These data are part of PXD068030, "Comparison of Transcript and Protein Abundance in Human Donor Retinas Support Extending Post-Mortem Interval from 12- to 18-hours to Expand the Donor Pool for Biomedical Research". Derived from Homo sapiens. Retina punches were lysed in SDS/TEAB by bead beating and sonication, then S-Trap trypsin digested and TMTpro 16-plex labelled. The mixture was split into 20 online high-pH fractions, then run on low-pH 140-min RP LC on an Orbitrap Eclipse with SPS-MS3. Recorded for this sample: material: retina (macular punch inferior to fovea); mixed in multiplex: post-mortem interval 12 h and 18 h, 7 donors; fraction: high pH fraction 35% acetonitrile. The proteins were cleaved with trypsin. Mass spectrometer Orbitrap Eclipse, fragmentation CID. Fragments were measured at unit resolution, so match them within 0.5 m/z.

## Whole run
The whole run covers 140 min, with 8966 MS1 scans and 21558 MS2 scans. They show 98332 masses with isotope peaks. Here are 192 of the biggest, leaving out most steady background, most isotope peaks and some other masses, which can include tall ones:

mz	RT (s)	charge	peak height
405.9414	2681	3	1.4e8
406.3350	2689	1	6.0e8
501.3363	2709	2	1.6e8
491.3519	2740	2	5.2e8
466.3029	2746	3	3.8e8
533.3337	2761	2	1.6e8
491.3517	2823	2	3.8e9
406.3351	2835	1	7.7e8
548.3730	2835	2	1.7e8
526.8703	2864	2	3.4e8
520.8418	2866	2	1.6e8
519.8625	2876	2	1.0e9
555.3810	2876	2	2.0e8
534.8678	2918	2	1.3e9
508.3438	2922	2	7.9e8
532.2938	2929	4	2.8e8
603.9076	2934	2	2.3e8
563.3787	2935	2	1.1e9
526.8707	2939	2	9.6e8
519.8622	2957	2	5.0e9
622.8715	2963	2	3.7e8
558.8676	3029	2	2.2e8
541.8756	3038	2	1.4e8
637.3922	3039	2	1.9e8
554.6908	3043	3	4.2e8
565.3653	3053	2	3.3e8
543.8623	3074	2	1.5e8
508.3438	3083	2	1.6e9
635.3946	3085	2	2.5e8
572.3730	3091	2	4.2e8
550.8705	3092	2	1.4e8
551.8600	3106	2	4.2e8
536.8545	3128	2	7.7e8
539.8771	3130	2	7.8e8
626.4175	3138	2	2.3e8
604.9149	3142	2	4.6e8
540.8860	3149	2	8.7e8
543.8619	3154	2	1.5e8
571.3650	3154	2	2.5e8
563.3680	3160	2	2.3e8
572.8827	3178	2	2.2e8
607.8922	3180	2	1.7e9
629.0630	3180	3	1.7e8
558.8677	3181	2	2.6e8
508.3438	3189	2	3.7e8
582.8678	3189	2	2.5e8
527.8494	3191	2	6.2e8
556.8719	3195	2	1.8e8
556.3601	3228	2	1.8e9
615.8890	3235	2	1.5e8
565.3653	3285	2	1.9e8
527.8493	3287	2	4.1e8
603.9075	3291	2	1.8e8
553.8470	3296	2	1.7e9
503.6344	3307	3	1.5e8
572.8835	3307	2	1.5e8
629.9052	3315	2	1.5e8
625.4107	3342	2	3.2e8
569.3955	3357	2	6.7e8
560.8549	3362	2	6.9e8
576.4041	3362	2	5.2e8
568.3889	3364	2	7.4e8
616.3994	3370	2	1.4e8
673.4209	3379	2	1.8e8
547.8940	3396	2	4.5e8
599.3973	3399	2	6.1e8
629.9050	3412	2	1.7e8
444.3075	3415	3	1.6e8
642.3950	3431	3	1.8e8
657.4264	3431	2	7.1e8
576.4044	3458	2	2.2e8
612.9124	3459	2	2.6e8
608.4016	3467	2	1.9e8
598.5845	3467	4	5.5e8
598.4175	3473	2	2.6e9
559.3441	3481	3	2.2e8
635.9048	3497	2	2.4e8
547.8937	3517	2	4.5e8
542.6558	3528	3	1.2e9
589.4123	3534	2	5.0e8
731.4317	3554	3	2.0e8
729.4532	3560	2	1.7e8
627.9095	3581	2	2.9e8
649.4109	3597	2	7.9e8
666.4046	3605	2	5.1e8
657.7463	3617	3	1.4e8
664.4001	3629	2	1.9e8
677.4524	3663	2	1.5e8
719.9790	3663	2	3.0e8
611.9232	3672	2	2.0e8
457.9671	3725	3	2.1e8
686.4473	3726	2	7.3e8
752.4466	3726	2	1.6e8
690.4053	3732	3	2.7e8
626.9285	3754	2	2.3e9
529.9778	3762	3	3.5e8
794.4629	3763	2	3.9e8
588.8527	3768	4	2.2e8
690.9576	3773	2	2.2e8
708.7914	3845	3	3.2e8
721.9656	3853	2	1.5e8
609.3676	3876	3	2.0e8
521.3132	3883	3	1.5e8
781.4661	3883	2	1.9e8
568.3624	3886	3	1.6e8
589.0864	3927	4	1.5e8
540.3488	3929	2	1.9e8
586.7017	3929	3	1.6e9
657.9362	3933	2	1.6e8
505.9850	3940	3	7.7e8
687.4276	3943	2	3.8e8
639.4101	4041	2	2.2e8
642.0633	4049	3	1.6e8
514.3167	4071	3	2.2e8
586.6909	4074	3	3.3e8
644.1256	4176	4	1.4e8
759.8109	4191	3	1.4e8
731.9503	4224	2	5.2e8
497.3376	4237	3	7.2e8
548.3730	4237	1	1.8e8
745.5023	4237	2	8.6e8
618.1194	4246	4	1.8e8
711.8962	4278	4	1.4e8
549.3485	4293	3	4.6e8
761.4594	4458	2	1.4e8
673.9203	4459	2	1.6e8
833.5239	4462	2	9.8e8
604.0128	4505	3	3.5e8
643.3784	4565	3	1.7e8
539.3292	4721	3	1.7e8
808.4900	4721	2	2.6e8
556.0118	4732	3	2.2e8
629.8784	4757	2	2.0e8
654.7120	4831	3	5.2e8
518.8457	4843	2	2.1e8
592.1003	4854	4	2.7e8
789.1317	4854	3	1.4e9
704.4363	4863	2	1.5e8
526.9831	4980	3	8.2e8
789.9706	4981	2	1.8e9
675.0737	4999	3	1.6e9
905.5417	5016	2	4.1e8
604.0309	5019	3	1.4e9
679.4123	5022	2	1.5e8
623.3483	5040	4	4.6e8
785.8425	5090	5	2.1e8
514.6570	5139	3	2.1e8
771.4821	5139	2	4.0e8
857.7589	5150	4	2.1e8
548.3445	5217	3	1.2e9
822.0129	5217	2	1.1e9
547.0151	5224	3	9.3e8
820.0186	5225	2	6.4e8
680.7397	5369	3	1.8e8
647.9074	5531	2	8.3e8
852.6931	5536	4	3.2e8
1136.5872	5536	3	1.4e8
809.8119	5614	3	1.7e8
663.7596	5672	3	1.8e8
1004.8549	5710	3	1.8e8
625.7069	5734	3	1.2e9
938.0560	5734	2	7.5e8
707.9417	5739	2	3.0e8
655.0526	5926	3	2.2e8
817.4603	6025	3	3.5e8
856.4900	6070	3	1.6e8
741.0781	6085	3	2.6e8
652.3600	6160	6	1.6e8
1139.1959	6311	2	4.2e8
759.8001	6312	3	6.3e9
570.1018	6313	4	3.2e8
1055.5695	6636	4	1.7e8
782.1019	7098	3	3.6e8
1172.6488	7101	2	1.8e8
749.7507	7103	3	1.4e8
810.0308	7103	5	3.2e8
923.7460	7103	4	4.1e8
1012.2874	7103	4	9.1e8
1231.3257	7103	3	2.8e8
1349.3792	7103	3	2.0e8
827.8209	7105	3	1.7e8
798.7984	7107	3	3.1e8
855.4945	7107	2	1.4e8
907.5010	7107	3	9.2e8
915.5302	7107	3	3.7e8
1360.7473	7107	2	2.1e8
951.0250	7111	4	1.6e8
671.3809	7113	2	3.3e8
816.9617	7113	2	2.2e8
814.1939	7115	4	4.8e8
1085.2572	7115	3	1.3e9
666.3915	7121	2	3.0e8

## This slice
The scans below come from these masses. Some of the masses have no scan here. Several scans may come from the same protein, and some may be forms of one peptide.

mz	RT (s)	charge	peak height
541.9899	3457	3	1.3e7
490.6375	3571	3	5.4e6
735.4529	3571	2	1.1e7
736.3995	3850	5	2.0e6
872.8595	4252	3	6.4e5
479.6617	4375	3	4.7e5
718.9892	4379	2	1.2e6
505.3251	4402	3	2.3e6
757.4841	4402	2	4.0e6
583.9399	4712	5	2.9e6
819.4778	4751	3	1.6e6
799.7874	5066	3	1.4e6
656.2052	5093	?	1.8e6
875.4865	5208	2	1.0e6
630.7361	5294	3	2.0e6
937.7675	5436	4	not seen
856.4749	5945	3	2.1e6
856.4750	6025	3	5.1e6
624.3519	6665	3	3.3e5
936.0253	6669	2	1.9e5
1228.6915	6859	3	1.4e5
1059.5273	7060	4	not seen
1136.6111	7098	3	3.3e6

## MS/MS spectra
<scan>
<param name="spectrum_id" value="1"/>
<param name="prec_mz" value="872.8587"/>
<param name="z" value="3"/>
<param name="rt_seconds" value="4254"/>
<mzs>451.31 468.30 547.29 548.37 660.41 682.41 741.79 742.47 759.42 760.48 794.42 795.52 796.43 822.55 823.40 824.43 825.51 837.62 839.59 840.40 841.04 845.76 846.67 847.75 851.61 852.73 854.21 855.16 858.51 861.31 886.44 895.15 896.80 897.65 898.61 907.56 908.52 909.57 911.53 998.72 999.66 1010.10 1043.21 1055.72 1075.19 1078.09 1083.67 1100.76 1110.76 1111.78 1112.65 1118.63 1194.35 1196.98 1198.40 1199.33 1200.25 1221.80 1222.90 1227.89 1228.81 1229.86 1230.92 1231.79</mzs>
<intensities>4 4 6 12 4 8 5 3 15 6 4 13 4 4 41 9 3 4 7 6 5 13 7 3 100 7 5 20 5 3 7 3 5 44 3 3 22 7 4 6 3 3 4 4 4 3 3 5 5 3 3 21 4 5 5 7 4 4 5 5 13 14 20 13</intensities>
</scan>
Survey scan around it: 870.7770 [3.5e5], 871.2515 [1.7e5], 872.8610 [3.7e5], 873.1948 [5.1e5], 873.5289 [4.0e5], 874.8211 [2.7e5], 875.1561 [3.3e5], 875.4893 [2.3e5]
Candidate sequences:
* [+304.2071]-YTIIIPENLK[+304.2071]PQM[+15.9949]K[+304.2071] (confident, 99%)
Source protein: Cytoplasmic aconitate hydratase (ACO1, P21399)
Peaks accounted for:
ion	m/z
y(1)	451.31
y(4)	823.40
y(9)++	855.16
y(10)++	911.53
b(1)	468.30
b(3)	682.41
b(4)	795.52
b(5)	908.52
b(10)++	897.65
b(12)++	1010.10
b(13)++	1083.67
b(4) M+1	796.43
y(4) M+1	824.43
b(5) M+1	909.57

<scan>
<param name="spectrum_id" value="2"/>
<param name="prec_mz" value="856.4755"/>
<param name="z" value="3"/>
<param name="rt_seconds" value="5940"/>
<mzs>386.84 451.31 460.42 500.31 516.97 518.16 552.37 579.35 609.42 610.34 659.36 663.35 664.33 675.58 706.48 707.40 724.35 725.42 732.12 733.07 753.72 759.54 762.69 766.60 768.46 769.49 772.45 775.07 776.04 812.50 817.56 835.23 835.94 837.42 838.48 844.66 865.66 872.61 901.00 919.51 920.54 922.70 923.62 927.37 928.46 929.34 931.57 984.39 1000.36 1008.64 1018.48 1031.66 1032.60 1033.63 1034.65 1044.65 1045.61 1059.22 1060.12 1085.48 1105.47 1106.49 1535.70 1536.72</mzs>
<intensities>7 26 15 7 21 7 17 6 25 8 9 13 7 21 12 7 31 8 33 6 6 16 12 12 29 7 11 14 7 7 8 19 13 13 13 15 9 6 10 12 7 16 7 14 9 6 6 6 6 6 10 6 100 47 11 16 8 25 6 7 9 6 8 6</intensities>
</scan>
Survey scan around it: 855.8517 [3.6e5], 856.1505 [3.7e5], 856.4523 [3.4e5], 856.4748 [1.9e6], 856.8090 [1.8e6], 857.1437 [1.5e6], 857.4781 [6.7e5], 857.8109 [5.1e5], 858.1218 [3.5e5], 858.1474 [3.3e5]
Candidate sequences:
* [+304.2071]-SPGIIFIPGYLSYMN[+0.9840]GTK[+304.2071] (fairly confident, 95%)
Source protein: Palmitoyl-protein thioesterase ABHD10, mitochondrial (ABHD10, Q9NUJ1)
Peaks accounted for:
ion	m/z
y(1)	451.31
y(2)	552.37
y(3)	609.42
y(4)	724.35
y(6)	1018.48
y(7)	1105.47
y(11)	1535.70
y(11)++	768.46
b(4)	659.36
b(5)	772.45
b(6)	919.51
b(6)++	460.42
b(7)	1032.60
b(7)++	516.97
b(10)++	675.58
b(11)++	732.12
b(14)++	922.70
b(16)++	1008.64
b(17)++	1059.22
y(4)-H2O	706.48
y(5)-H2O	837.42
y(11)-H2O++	759.54
b(12)-H2O++	766.60
y(3) M+1	610.34
y(4) M+1	725.42
b(6) M+1	920.54
b(7) M+1	1033.63
y(7) M+1	1106.49
y(11) M+1	1536.72

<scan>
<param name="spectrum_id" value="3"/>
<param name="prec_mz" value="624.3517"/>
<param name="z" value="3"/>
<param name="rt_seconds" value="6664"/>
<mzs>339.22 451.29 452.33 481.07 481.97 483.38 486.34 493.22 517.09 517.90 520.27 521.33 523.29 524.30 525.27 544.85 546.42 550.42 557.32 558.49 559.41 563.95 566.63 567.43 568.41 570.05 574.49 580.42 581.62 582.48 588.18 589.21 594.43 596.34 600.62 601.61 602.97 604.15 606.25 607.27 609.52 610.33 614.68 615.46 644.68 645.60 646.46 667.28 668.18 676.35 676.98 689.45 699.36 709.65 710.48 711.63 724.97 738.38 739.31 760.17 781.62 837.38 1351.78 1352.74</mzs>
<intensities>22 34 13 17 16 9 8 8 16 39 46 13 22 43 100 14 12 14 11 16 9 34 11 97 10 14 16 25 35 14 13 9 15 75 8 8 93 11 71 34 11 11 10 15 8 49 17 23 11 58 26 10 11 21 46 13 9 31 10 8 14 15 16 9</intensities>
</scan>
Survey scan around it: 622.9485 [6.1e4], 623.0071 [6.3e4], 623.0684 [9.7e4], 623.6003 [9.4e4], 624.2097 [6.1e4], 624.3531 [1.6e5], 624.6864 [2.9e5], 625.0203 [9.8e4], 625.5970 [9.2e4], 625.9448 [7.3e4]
Candidate sequences:
* [+304.2071]-LGAVFNQVAFPLQY (fairly confident, 90%)
Source protein: Splicing factor 3B subunit 3 (SF3B3, Q15393)
Peaks accounted for:
ion	m/z
y(4)	520.27
y(5)	667.28
y(6)	738.38
y(7)	837.38
b(3)	546.42
b(4)	645.60
b(7)++	517.90
b(8)++	567.43
b(9)++	602.97
b(10)	1351.78
b(10)++	676.35
b(11)++	724.97
b(12)++	781.62
b(8)-H2O++	558.49
y(4) M+1	521.33
b(4) M+1	646.46
y(5) M+1	668.18
y(6) M+1	739.31
b(10) M+1	1352.74

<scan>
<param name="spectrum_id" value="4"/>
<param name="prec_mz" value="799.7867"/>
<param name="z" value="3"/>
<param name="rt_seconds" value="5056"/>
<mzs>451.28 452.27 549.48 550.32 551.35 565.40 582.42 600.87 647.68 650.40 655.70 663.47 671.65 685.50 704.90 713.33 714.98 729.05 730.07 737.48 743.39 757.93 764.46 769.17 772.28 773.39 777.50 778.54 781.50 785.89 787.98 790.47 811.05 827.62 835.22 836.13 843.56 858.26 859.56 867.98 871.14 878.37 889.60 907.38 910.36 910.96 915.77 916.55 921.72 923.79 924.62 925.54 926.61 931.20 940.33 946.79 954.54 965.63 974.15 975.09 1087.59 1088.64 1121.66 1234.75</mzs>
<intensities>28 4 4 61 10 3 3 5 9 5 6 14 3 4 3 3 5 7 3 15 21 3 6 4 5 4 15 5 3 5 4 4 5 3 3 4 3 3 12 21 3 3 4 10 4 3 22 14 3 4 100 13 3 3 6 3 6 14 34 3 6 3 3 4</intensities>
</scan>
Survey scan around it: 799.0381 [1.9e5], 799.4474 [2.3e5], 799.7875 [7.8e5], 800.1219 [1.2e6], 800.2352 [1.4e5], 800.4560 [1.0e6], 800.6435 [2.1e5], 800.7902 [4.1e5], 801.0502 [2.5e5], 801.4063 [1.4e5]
Candidate sequences:
* NENK[+304.2071]PYLFYFNIVK[+304.2071] (confident, 99%)
Source protein: Choline transporter-like protein 2 (SLC44A2, Q8IWA5)
Peaks accounted for:
ion	m/z
y(1)	451.28
y(2)	550.32
y(3)	663.47
y(4)	777.50
y(6)	1087.59
y(7)	1234.75
b(4)	790.47
b(7)++	582.42
b(9)++	737.48
b(10)++	811.05
b(11)++	867.98
b(13)++	974.15
b(12)-H2O++ or b(12)-NH3++	915.77
y(5) or b(12)++	924.62
y(1) M+1	452.27
y(2) M+1	551.35
y(4) M+1	778.54
y(6) M+1	1088.64

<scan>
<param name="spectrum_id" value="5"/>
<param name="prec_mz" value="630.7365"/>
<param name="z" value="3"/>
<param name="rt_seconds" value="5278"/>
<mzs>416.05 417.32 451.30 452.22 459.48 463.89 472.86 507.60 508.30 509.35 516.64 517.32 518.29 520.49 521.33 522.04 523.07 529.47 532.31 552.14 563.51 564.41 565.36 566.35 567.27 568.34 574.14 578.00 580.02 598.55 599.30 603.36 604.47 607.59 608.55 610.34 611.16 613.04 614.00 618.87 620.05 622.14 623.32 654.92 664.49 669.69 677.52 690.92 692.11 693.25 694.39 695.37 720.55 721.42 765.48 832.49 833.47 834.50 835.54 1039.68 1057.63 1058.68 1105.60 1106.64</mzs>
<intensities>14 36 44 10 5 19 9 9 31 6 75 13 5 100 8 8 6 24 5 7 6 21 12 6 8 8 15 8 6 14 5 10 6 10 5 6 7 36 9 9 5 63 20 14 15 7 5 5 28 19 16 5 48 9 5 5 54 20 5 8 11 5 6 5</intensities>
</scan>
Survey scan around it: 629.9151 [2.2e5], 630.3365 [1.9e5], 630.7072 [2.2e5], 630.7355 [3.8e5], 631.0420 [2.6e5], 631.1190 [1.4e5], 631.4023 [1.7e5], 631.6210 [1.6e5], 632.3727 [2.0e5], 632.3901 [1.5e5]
Candidate sequences:
* [+304.2071]-AVAALLTIPEVGK[+304.2071] (tentative, 60%)
Source protein: Cullin-associated NEDD8-dissociated protein 2 (CAND2, O75155), if the peptide is right
Peaks accounted for:
ion	m/z
y(1)	451.30
y(2)	508.30
y(3)	607.59
y(5)	833.47
y(5)++	417.32
b(7)++	472.86
b(8)	1057.63
b(8)++	529.47
b(9)++	578.00
b(11)++	692.11
b(12)++	720.55
b(7)-H2O++	463.89
b(8)-H2O	1039.68
b(8)-H2O++	520.49
y(1) M+1	452.22
y(2) M+1	509.35
y(5) M+1	834.50
b(8) M+1	1058.68

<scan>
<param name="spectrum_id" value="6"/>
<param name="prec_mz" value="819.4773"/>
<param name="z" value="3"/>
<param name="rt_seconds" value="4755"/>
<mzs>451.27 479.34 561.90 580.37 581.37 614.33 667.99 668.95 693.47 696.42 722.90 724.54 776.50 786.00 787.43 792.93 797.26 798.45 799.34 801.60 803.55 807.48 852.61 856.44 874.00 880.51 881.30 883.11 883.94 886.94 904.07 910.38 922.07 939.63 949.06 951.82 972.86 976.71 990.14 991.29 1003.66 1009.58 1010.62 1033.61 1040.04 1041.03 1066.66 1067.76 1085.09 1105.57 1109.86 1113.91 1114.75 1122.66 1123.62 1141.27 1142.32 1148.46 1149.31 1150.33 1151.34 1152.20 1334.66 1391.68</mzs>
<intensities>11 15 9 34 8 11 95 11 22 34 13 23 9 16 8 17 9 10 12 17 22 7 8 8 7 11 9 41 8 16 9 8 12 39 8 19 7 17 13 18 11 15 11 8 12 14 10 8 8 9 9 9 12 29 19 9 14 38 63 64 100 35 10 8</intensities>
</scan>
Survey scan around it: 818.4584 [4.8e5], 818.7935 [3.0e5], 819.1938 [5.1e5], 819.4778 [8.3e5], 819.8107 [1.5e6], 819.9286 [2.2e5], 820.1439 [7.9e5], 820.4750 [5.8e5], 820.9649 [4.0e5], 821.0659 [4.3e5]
Candidate sequences:
* [+304.2071]-SLSFLNRPDLPNLAYK[+304.2071] (confident, 99%)
Source protein: Palmitoyl-protein thioesterase ABHD10, mitochondrial (ABHD10, Q9NUJ1)
Peaks accounted for:
ion	m/z
y(1)	451.27
y(2)	614.33
y(4)	798.45
y(6)	1009.58
y(14)++	976.71
b(5)	852.61
b(10)++	724.54
b(13)++	886.94
b(14)++	922.07
b(15)++	1003.66
b(7)++ or y(7)++	561.90
y(9)++ or b(9)++	667.99
b(7)-NH3 or y(7)-NH3	1105.57
y(7) or b(7)	1122.66
y(9) or b(9)	1334.66
y(6) M+1	1010.62

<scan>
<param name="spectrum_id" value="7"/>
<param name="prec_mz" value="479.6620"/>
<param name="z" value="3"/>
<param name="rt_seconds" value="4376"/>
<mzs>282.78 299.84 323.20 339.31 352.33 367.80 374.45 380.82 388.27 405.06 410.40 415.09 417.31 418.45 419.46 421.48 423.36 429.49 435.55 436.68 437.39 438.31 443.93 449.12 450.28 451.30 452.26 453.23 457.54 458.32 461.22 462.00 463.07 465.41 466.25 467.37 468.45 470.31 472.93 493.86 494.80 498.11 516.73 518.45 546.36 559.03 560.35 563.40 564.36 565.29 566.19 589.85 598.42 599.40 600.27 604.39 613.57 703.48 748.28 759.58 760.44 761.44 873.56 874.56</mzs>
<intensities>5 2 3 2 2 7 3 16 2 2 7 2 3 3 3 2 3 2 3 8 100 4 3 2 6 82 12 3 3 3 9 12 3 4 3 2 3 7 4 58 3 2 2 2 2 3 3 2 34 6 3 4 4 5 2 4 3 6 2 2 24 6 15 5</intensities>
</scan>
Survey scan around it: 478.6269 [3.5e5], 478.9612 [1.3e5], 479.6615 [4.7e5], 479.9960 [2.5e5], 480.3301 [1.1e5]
Candidate sequences:
* [+304.2071]-SVIVGLIK[+304.2071] (confident, 99%)
Source protein: Ubiquitin-conjugating enzyme E2 variant 3 (UEVLD, Q8IX04)
Peaks accounted for:
ion	m/z
y(1)	451.30
y(2)	564.36
y(5)++	417.31
b(3)	604.39
b(4)	703.48
b(5)	760.44
b(5)++	380.82
b(6)	873.56
b(6)++	437.39
b(7)++	493.86
y(2)-H2O	546.36
y(1) M+1	452.26
y(2) M+1	565.29
b(5) M+1	761.44
b(6) M+1	874.56

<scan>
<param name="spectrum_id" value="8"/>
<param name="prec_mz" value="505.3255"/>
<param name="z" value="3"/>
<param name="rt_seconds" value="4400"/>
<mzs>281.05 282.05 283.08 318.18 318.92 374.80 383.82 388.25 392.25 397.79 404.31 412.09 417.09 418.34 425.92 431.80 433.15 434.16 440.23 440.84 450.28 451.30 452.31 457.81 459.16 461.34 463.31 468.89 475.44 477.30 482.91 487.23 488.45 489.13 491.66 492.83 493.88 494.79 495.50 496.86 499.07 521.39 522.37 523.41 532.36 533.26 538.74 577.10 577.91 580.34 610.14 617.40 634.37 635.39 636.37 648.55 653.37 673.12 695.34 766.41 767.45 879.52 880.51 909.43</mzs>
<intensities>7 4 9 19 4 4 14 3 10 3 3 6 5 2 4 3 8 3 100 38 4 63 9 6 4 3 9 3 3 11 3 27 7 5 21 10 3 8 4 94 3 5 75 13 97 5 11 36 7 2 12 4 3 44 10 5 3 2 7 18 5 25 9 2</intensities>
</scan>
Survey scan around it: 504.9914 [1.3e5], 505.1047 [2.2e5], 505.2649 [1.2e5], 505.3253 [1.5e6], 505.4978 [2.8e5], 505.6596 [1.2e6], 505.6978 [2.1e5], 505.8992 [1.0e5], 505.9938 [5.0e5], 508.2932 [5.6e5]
Candidate sequences:
* [+304.2071]-SFNLIIAK[+304.2071] (confident, 99%)
Source protein: Carnitine O-palmitoyltransferase 2, mitochondrial (CPT2, P23786)
Peaks accounted for:
ion	m/z
y(1)	451.30
y(2)	522.37
y(3)	635.39
y(3)++	318.18
b(1)	392.25
b(3)	653.37
b(4)	766.41
b(4)++	383.82
b(5)	879.52
b(5)++	440.23
b(6)++	496.86
b(7)++	532.36
y(3)-H2O	617.40
y(1) M+1	452.31
y(2) M+1	523.41
y(3) M+1	636.37
b(4) M+1	767.45
b(5) M+1	880.51

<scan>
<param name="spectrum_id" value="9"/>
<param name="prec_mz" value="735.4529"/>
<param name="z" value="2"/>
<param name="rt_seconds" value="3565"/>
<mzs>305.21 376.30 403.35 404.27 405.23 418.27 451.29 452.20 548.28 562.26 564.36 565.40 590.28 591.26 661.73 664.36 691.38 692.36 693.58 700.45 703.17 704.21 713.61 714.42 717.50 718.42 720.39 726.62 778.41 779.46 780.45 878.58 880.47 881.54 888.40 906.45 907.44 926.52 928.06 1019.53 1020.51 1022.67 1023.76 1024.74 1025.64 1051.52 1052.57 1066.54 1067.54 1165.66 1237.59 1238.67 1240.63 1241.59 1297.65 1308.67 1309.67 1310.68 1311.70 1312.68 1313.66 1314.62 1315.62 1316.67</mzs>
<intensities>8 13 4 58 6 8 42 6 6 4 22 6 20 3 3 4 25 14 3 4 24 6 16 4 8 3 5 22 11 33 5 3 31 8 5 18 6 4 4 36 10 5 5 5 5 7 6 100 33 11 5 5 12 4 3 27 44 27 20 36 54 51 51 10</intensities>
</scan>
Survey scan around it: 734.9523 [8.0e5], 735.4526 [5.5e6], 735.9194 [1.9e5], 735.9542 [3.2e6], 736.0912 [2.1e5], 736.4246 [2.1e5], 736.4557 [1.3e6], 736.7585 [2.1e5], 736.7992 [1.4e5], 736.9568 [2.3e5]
Candidate sequences:
* [+304.2071]-VWTSQLK[+304.2071] (confident, 99%)
Source protein: 6-phosphofructo-2-kinase/fructose-2,6-bisphosphatase 2 (PFKFB2, O60825) (or a close relative)
Peaks accounted for:
ion	m/z
y(1)	451.29
y(2)	564.36
y(4)	779.46
y(5)	880.47
y(6)	1066.54
b(1)	404.27
b(2)	590.28
b(3)	691.38
b(4)	778.41
b(5)	906.45
b(6)	1019.53
b(5)-H2O	888.40
a(1)	376.30
a(2)	562.26
precursor-H2O++	726.62
b(1) M+1	405.23
y(1) M+1	452.20
y(2) M+1	565.40
b(2) M+1	591.26
y(4) M+1	780.45
y(5) M+1	881.54
b(5) M+1	907.44
b(6) M+1	1020.51
y(6) M+1	1067.54

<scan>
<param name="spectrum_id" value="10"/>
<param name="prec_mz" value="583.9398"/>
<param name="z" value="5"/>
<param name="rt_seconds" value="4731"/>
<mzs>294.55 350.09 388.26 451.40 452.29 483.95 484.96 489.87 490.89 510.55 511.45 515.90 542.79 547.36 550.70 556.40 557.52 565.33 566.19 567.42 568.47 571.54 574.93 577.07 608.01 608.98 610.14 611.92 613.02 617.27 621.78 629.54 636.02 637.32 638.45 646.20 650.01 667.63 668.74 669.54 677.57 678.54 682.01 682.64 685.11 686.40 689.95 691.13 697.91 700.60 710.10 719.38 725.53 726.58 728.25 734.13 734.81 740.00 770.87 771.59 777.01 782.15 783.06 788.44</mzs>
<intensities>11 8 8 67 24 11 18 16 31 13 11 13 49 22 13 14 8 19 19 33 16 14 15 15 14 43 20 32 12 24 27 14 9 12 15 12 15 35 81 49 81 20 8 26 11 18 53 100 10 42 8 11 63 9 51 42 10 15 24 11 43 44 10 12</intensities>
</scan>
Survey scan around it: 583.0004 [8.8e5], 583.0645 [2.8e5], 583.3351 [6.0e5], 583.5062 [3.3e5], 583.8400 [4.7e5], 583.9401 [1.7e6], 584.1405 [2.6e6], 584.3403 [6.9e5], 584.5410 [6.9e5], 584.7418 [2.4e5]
Candidate sequences:
* [+304.2071]-K[+304.2071]QDIENILHWNVTQHK[+304.2071] (confident, 99%)
Source protein: Cytoplasmic aconitate hydratase (ACO1, P21399)
Peaks accounted for:
ion	m/z
y(1)	451.40
y(8)++	677.57
y(9)++	734.13
b(3)++	490.89
b(5)++	611.92
b(7)++	725.53
b(8)++	782.15
b(11)+++	667.63
b(12)+++	700.60
b(14)+++	777.01
y(1) M+1	452.29

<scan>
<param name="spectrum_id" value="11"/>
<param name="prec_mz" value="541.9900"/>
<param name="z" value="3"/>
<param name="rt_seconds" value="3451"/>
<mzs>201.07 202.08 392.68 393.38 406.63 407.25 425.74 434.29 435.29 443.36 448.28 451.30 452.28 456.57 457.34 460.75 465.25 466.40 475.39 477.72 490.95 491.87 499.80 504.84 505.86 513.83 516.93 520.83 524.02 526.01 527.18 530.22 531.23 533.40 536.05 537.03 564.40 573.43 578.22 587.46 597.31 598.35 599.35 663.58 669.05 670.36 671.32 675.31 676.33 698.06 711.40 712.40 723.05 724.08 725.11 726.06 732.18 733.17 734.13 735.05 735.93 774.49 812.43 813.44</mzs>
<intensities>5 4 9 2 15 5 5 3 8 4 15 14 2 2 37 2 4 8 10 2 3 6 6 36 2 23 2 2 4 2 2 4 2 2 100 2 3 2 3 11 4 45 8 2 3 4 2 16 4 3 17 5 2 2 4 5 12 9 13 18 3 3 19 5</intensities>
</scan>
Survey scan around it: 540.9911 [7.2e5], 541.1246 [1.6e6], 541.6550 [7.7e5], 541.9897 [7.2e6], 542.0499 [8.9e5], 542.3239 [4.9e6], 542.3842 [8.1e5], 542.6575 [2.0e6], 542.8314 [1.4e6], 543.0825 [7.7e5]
Candidate sequences:
* [+304.2071]-C[+57.0215]PLHTIFK[+304.2071] (confident, 98%)
Source protein: 6-phosphofructo-2-kinase/fructose-2,6-bisphosphatase 2 (PFKFB2, O60825)
Peaks accounted for:
ion	m/z
y(1)	451.30
y(2)	598.35
y(3)	711.40
y(5)++	475.39
b(1)	465.25
b(3)	675.31
b(5)++	457.34
b(6)++	513.83
b(7)++	587.46
y(1)-NH3	434.29
y(5)-H2O++	466.40
b(5)-H2O++	448.28
b(6)-H2O++	504.84
b(4)++ or y(4)++	406.63
y(4) or b(4)	812.43
precursor-H2O+++	536.05
y(1) M+1	452.28
y(2) M+1	599.35
b(3) M+1	676.33
y(3) M+1	712.40

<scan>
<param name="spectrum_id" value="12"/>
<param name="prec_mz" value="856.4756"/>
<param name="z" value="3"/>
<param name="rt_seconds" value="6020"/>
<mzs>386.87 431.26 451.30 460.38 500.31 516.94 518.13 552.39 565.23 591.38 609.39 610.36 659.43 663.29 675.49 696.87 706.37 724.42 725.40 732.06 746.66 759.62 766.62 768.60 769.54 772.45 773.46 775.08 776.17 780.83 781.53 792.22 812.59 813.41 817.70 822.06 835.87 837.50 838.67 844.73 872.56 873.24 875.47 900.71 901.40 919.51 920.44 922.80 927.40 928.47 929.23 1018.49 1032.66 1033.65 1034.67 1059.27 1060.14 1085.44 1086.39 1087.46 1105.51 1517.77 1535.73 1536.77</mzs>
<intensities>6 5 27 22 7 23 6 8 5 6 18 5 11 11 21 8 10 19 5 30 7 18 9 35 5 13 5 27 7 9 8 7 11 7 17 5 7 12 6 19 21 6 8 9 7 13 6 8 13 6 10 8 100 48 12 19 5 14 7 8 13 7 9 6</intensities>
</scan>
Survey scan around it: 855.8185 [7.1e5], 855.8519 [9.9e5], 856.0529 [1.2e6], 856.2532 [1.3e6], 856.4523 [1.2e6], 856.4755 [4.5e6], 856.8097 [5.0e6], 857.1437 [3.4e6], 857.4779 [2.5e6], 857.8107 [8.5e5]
The same precursor as scan 2. Recurring here: that scan's y(1), y(2), y(3), y(4), y(6), y(7), y(11) and y(11)++.
Candidate sequences:
* [+304.2071]-SPGIIFIPGYLSYMN[+0.9840]GTK[+304.2071] (confident, 98%)
Source protein: Palmitoyl-protein thioesterase ABHD10, mitochondrial (ABHD10, Q9NUJ1)
Peaks accounted for:
ion	m/z
y(1)	451.30
y(2)	552.39
y(3)	609.39
y(4)	724.42
y(6)	1018.49
y(7)	1105.51
y(11)	1535.73
y(11)++	768.60
b(4)	659.43
b(5)	772.45
b(6)	919.51
b(6)++	460.38
b(7)	1032.66
b(7)++	516.94
b(10)++	675.49
b(11)++	732.06
b(17)++	1059.27
y(3)-H2O	591.38
y(4)-H2O	706.37
y(5)-H2O	837.50
y(7)-H2O	1087.46
y(11)-H2O	1517.77
y(11)-H2O++	759.62
b(12)-H2O++	766.62
y(3) M+1	610.36
y(4) M+1	725.40
b(5) M+1	773.46
y(5)-H2O M+1	838.67
b(6) M+1	920.44
b(7) M+1	1033.65
y(11) M+1	1536.77

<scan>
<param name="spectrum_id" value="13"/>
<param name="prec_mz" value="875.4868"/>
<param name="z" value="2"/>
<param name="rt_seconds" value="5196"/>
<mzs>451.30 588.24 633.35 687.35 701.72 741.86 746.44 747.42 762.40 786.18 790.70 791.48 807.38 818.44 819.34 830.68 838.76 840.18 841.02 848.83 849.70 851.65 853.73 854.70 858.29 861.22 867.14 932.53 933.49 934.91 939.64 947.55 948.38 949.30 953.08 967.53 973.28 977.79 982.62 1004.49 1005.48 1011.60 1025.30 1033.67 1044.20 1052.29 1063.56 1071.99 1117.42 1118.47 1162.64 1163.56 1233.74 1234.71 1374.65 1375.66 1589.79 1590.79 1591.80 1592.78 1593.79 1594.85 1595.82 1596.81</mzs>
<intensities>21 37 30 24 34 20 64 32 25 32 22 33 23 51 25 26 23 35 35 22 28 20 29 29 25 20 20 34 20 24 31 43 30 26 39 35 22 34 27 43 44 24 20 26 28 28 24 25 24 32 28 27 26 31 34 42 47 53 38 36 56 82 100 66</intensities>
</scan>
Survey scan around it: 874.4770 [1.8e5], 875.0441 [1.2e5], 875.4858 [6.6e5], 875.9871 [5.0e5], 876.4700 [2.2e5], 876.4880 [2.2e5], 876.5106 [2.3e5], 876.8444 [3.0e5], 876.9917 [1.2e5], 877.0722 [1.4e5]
Candidate sequences:
* [+304.2071]-AGSLLWMVATSPGR (confident, 99%)
Source protein: SUN domain-containing protein 2 (SUN2, Q9UH99)
Peaks accounted for:
ion	m/z
y(6)	588.24
y(7)	687.35
y(8)	818.44
y(9)	1004.49
y(10)	1117.42
y(13)	1374.65
b(4)	633.35
b(5)	746.44
b(6)	932.53
b(7)	1063.56
b(8)	1162.64
b(9)	1233.74
b(5) M+1	747.42
y(8) M+1	819.34
b(6) M+1	933.49

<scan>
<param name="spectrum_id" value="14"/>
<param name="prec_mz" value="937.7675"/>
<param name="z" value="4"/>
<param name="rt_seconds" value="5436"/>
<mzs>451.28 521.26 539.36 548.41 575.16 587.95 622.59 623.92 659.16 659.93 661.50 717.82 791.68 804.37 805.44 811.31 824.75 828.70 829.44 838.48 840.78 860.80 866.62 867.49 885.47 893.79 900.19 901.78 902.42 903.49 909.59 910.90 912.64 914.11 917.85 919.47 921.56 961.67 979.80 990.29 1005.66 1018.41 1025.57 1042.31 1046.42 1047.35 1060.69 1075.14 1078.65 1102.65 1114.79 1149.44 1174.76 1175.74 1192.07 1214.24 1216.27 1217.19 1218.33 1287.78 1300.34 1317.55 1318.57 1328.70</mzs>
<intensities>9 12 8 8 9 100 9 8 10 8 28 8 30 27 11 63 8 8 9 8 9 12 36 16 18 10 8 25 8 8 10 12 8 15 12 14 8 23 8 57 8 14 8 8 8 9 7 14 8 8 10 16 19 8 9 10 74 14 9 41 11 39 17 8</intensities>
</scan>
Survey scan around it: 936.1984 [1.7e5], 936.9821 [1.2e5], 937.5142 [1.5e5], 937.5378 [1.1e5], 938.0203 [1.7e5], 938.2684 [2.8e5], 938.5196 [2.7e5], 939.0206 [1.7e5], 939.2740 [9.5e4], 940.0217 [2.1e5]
Candidate sequences:
* [+304.2071]-THTC[+57.0215]PPC[+47.9847]PAPELLGGPSVFLFPPK[+304.2071]PK[+304.2071] (fairly confident, 85%)
Source protein: Immunoglobulin gamma-1 heavy chain (P0DOX5) (or a close relative)
Peaks accounted for:
ion	m/z
y(1)	451.28
y(2)	548.41
y(4)++	539.36
y(5)	1174.76
y(5)++	587.95
y(6)++	661.50
y(7)++	717.82
y(8)++	791.68
y(12)++	961.67
y(13)++	990.29
y(17)++	1216.27
y(17)+++	811.31
y(19)++	1300.34
b(4)	804.37
b(7)	1149.44
b(7)++	575.16
b(8)++	623.92
b(9)	1317.55
b(13)++	885.47
b(14)++	914.11
b(20)++	1214.24
b(21)++	1287.78
y(4)-NH3	1060.69
b(17)-H2O++	1025.57
b(18)-H2O++	1075.14
b(4) M+1	805.44
y(5) M+1	1175.74
b(9) M+1	1318.57

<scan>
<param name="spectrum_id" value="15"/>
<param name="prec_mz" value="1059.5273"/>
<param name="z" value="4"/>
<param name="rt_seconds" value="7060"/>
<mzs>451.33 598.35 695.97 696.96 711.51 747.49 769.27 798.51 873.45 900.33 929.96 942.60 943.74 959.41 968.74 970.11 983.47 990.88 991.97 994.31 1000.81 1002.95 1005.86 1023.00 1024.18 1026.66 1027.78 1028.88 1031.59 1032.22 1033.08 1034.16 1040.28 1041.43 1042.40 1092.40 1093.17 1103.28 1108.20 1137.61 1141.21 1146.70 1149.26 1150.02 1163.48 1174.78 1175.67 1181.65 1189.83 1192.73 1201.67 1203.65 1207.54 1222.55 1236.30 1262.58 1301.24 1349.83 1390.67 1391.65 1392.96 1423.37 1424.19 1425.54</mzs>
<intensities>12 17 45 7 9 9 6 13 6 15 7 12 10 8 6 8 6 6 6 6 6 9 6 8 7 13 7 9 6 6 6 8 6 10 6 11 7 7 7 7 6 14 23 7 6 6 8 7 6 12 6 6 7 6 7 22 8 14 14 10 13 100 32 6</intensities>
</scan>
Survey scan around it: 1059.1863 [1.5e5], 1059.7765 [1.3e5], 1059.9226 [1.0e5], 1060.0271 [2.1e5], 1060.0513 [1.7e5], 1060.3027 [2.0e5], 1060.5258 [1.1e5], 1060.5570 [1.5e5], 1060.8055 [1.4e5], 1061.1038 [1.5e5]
Candidate sequences:
* [+304.2071]-FDTVEDFWALYNHIQLSSNLM[+15.9949]PGC[+57.0215]DYSLFK[+304.2071] (fairly confident, 90%)
Source protein: Eukaryotic translation initiation factor 4E (EIF4E, P06730)
Peaks accounted for:
ion	m/z
y(1)	451.33
y(2)	598.35
y(3)	711.51
y(4)	798.51
y(9)	1390.67
y(9)++	695.97
y(14)++	970.11
y(15)++	1026.66
b(15)++	1092.40
b(16)++	1149.26
b(17)++	1192.73
b(18)++	1236.30
b(20)++	1349.83
b(21)++	1423.37
a(6)	983.47
y(9) M+1	1391.65

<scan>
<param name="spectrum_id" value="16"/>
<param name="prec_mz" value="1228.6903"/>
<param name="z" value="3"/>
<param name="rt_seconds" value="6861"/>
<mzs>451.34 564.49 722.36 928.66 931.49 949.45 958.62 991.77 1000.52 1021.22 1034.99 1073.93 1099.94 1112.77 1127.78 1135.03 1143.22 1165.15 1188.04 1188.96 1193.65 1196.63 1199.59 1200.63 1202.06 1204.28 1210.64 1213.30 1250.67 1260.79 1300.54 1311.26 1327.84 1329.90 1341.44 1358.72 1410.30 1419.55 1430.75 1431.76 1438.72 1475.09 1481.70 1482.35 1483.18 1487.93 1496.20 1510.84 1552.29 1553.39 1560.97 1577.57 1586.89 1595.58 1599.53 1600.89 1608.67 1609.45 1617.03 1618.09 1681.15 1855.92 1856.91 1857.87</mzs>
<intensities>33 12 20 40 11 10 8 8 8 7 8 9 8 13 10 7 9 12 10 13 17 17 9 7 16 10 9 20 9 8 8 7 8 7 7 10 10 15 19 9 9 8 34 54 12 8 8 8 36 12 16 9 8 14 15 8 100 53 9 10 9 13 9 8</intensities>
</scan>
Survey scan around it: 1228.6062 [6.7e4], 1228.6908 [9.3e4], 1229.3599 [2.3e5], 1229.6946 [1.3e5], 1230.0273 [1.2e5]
Candidate sequences:
* [+304.2071]-LLEQGLETQNPTQVGTALQVFYNLGTLK[+304.2071] (fairly confident, 90%)
Source protein: Conserved oligomeric Golgi complex subunit 5 (COG5, Q9UP83)
Peaks accounted for:
ion	m/z
y(1)	451.34
y(2)	564.49
y(4)	722.36
y(6)	949.45
y(7)	1112.77
y(9)	1358.72
y(18)++	1127.78
y(26)++	1577.57
b(6)	958.62
b(10)	1430.75
b(14)	1855.92
b(14)++	928.66
b(18)++	1099.94
b(20)++	1213.30
b(24)++	1481.70
b(26)++	1560.97
y(6)-H2O	931.49
b(20)-H2O++	1204.28
b(26)-H2O++	1552.29
b(27)-H2O++	1608.67
a(12)	1600.89
b(10) M+1	1431.76
b(14) M+1	1856.91

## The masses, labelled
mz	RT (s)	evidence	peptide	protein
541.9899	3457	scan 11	[+304.2071]-C[+57.0215]PLHTIFK[+304.2071]	PFKFB2
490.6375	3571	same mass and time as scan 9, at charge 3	[+304.2071]-VWTSQLK[+304.2071]	PFKFB2 (or a close relative)
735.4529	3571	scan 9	[+304.2071]-VWTSQLK[+304.2071]	PFKFB2 (or a close relative)
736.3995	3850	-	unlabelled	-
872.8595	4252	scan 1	[+304.2071]-YTIIIPENLK[+304.2071]PQM[+15.9949]K[+304.2071]	ACO1
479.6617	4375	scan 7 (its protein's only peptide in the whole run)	[+304.2071]-SVIVGLIK[+304.2071]	UEVLD (rests on one peptide)
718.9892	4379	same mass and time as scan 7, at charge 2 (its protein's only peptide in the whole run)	[+304.2071]-SVIVGLIK[+304.2071]	UEVLD (rests on one peptide)
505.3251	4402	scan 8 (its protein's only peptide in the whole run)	[+304.2071]-SFNLIIAK[+304.2071]	CPT2 (rests on one peptide)
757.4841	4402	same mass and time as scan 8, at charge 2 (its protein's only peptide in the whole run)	[+304.2071]-SFNLIIAK[+304.2071]	CPT2 (rests on one peptide)
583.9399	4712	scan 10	[+304.2071]-K[+304.2071]QDIENILHWNVTQHK[+304.2071]	ACO1
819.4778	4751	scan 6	[+304.2071]-SLSFLNRPDLPNLAYK[+304.2071]	ABHD10
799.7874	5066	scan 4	NENK[+304.2071]PYLFYFNIVK[+304.2071]	SLC44A2
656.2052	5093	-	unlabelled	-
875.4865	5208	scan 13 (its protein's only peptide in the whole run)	[+304.2071]-AGSLLWMVATSPGR	SUN2 (rests on one peptide)
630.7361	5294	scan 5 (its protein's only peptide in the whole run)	[+304.2071]-AVAALLTIPEVGK[+304.2071] (uncertain)	CAND2, if the peptide is right (rests on one peptide)
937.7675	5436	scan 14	[+304.2071]-THTC[+57.0215]PPC[+47.9847]PAPELLGGPSVFLFPPK[+304.2071]PK[+304.2071]	Immunoglobulin gamma-1 heavy chain (P0DOX5) (or a close relative)
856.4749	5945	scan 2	[+304.2071]-SPGIIFIPGYLSYMN[+0.9840]GTK[+304.2071]	ABHD10
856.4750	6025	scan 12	[+304.2071]-SPGIIFIPGYLSYMN[+0.9840]GTK[+304.2071]	ABHD10
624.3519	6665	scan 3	[+304.2071]-LGAVFNQVAFPLQY	SF3B3
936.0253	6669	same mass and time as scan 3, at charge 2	[+304.2071]-LGAVFNQVAFPLQY	SF3B3
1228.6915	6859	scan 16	[+304.2071]-LLEQGLETQNPTQVGTALQVFYNLGTLK[+304.2071]	COG5
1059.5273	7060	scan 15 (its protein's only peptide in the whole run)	[+304.2071]-FDTVEDFWALYNHIQLSSNLM[+15.9949]PGC[+57.0215]DYSLFK[+304.2071]	EIF4E (rests on one peptide)
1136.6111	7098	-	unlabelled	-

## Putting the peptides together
- Scans 1 and 10: 2 peptides of Cytoplasmic aconitate hydratase (ACO1, P21399). These scans cover residues 57-72 and 835-848 of its 889 residues.
- Scans 2, 6 and 12: 2 peptides of Palmitoyl-protein thioesterase ABHD10, mitochondrial (ABHD10, Q9NUJ1). These scans cover residues 54-69 and 75-92 of its 306 residues.
- Scans 9 and 11: 2 peptides of 6-phosphofructo-2-kinase/fructose-2,6-bisphosphatase 2 (PFKFB2, O60825). These scans cover residues 299-305 and 415-422 of its 505 residues. 1 of the peptides could also come from a close relative.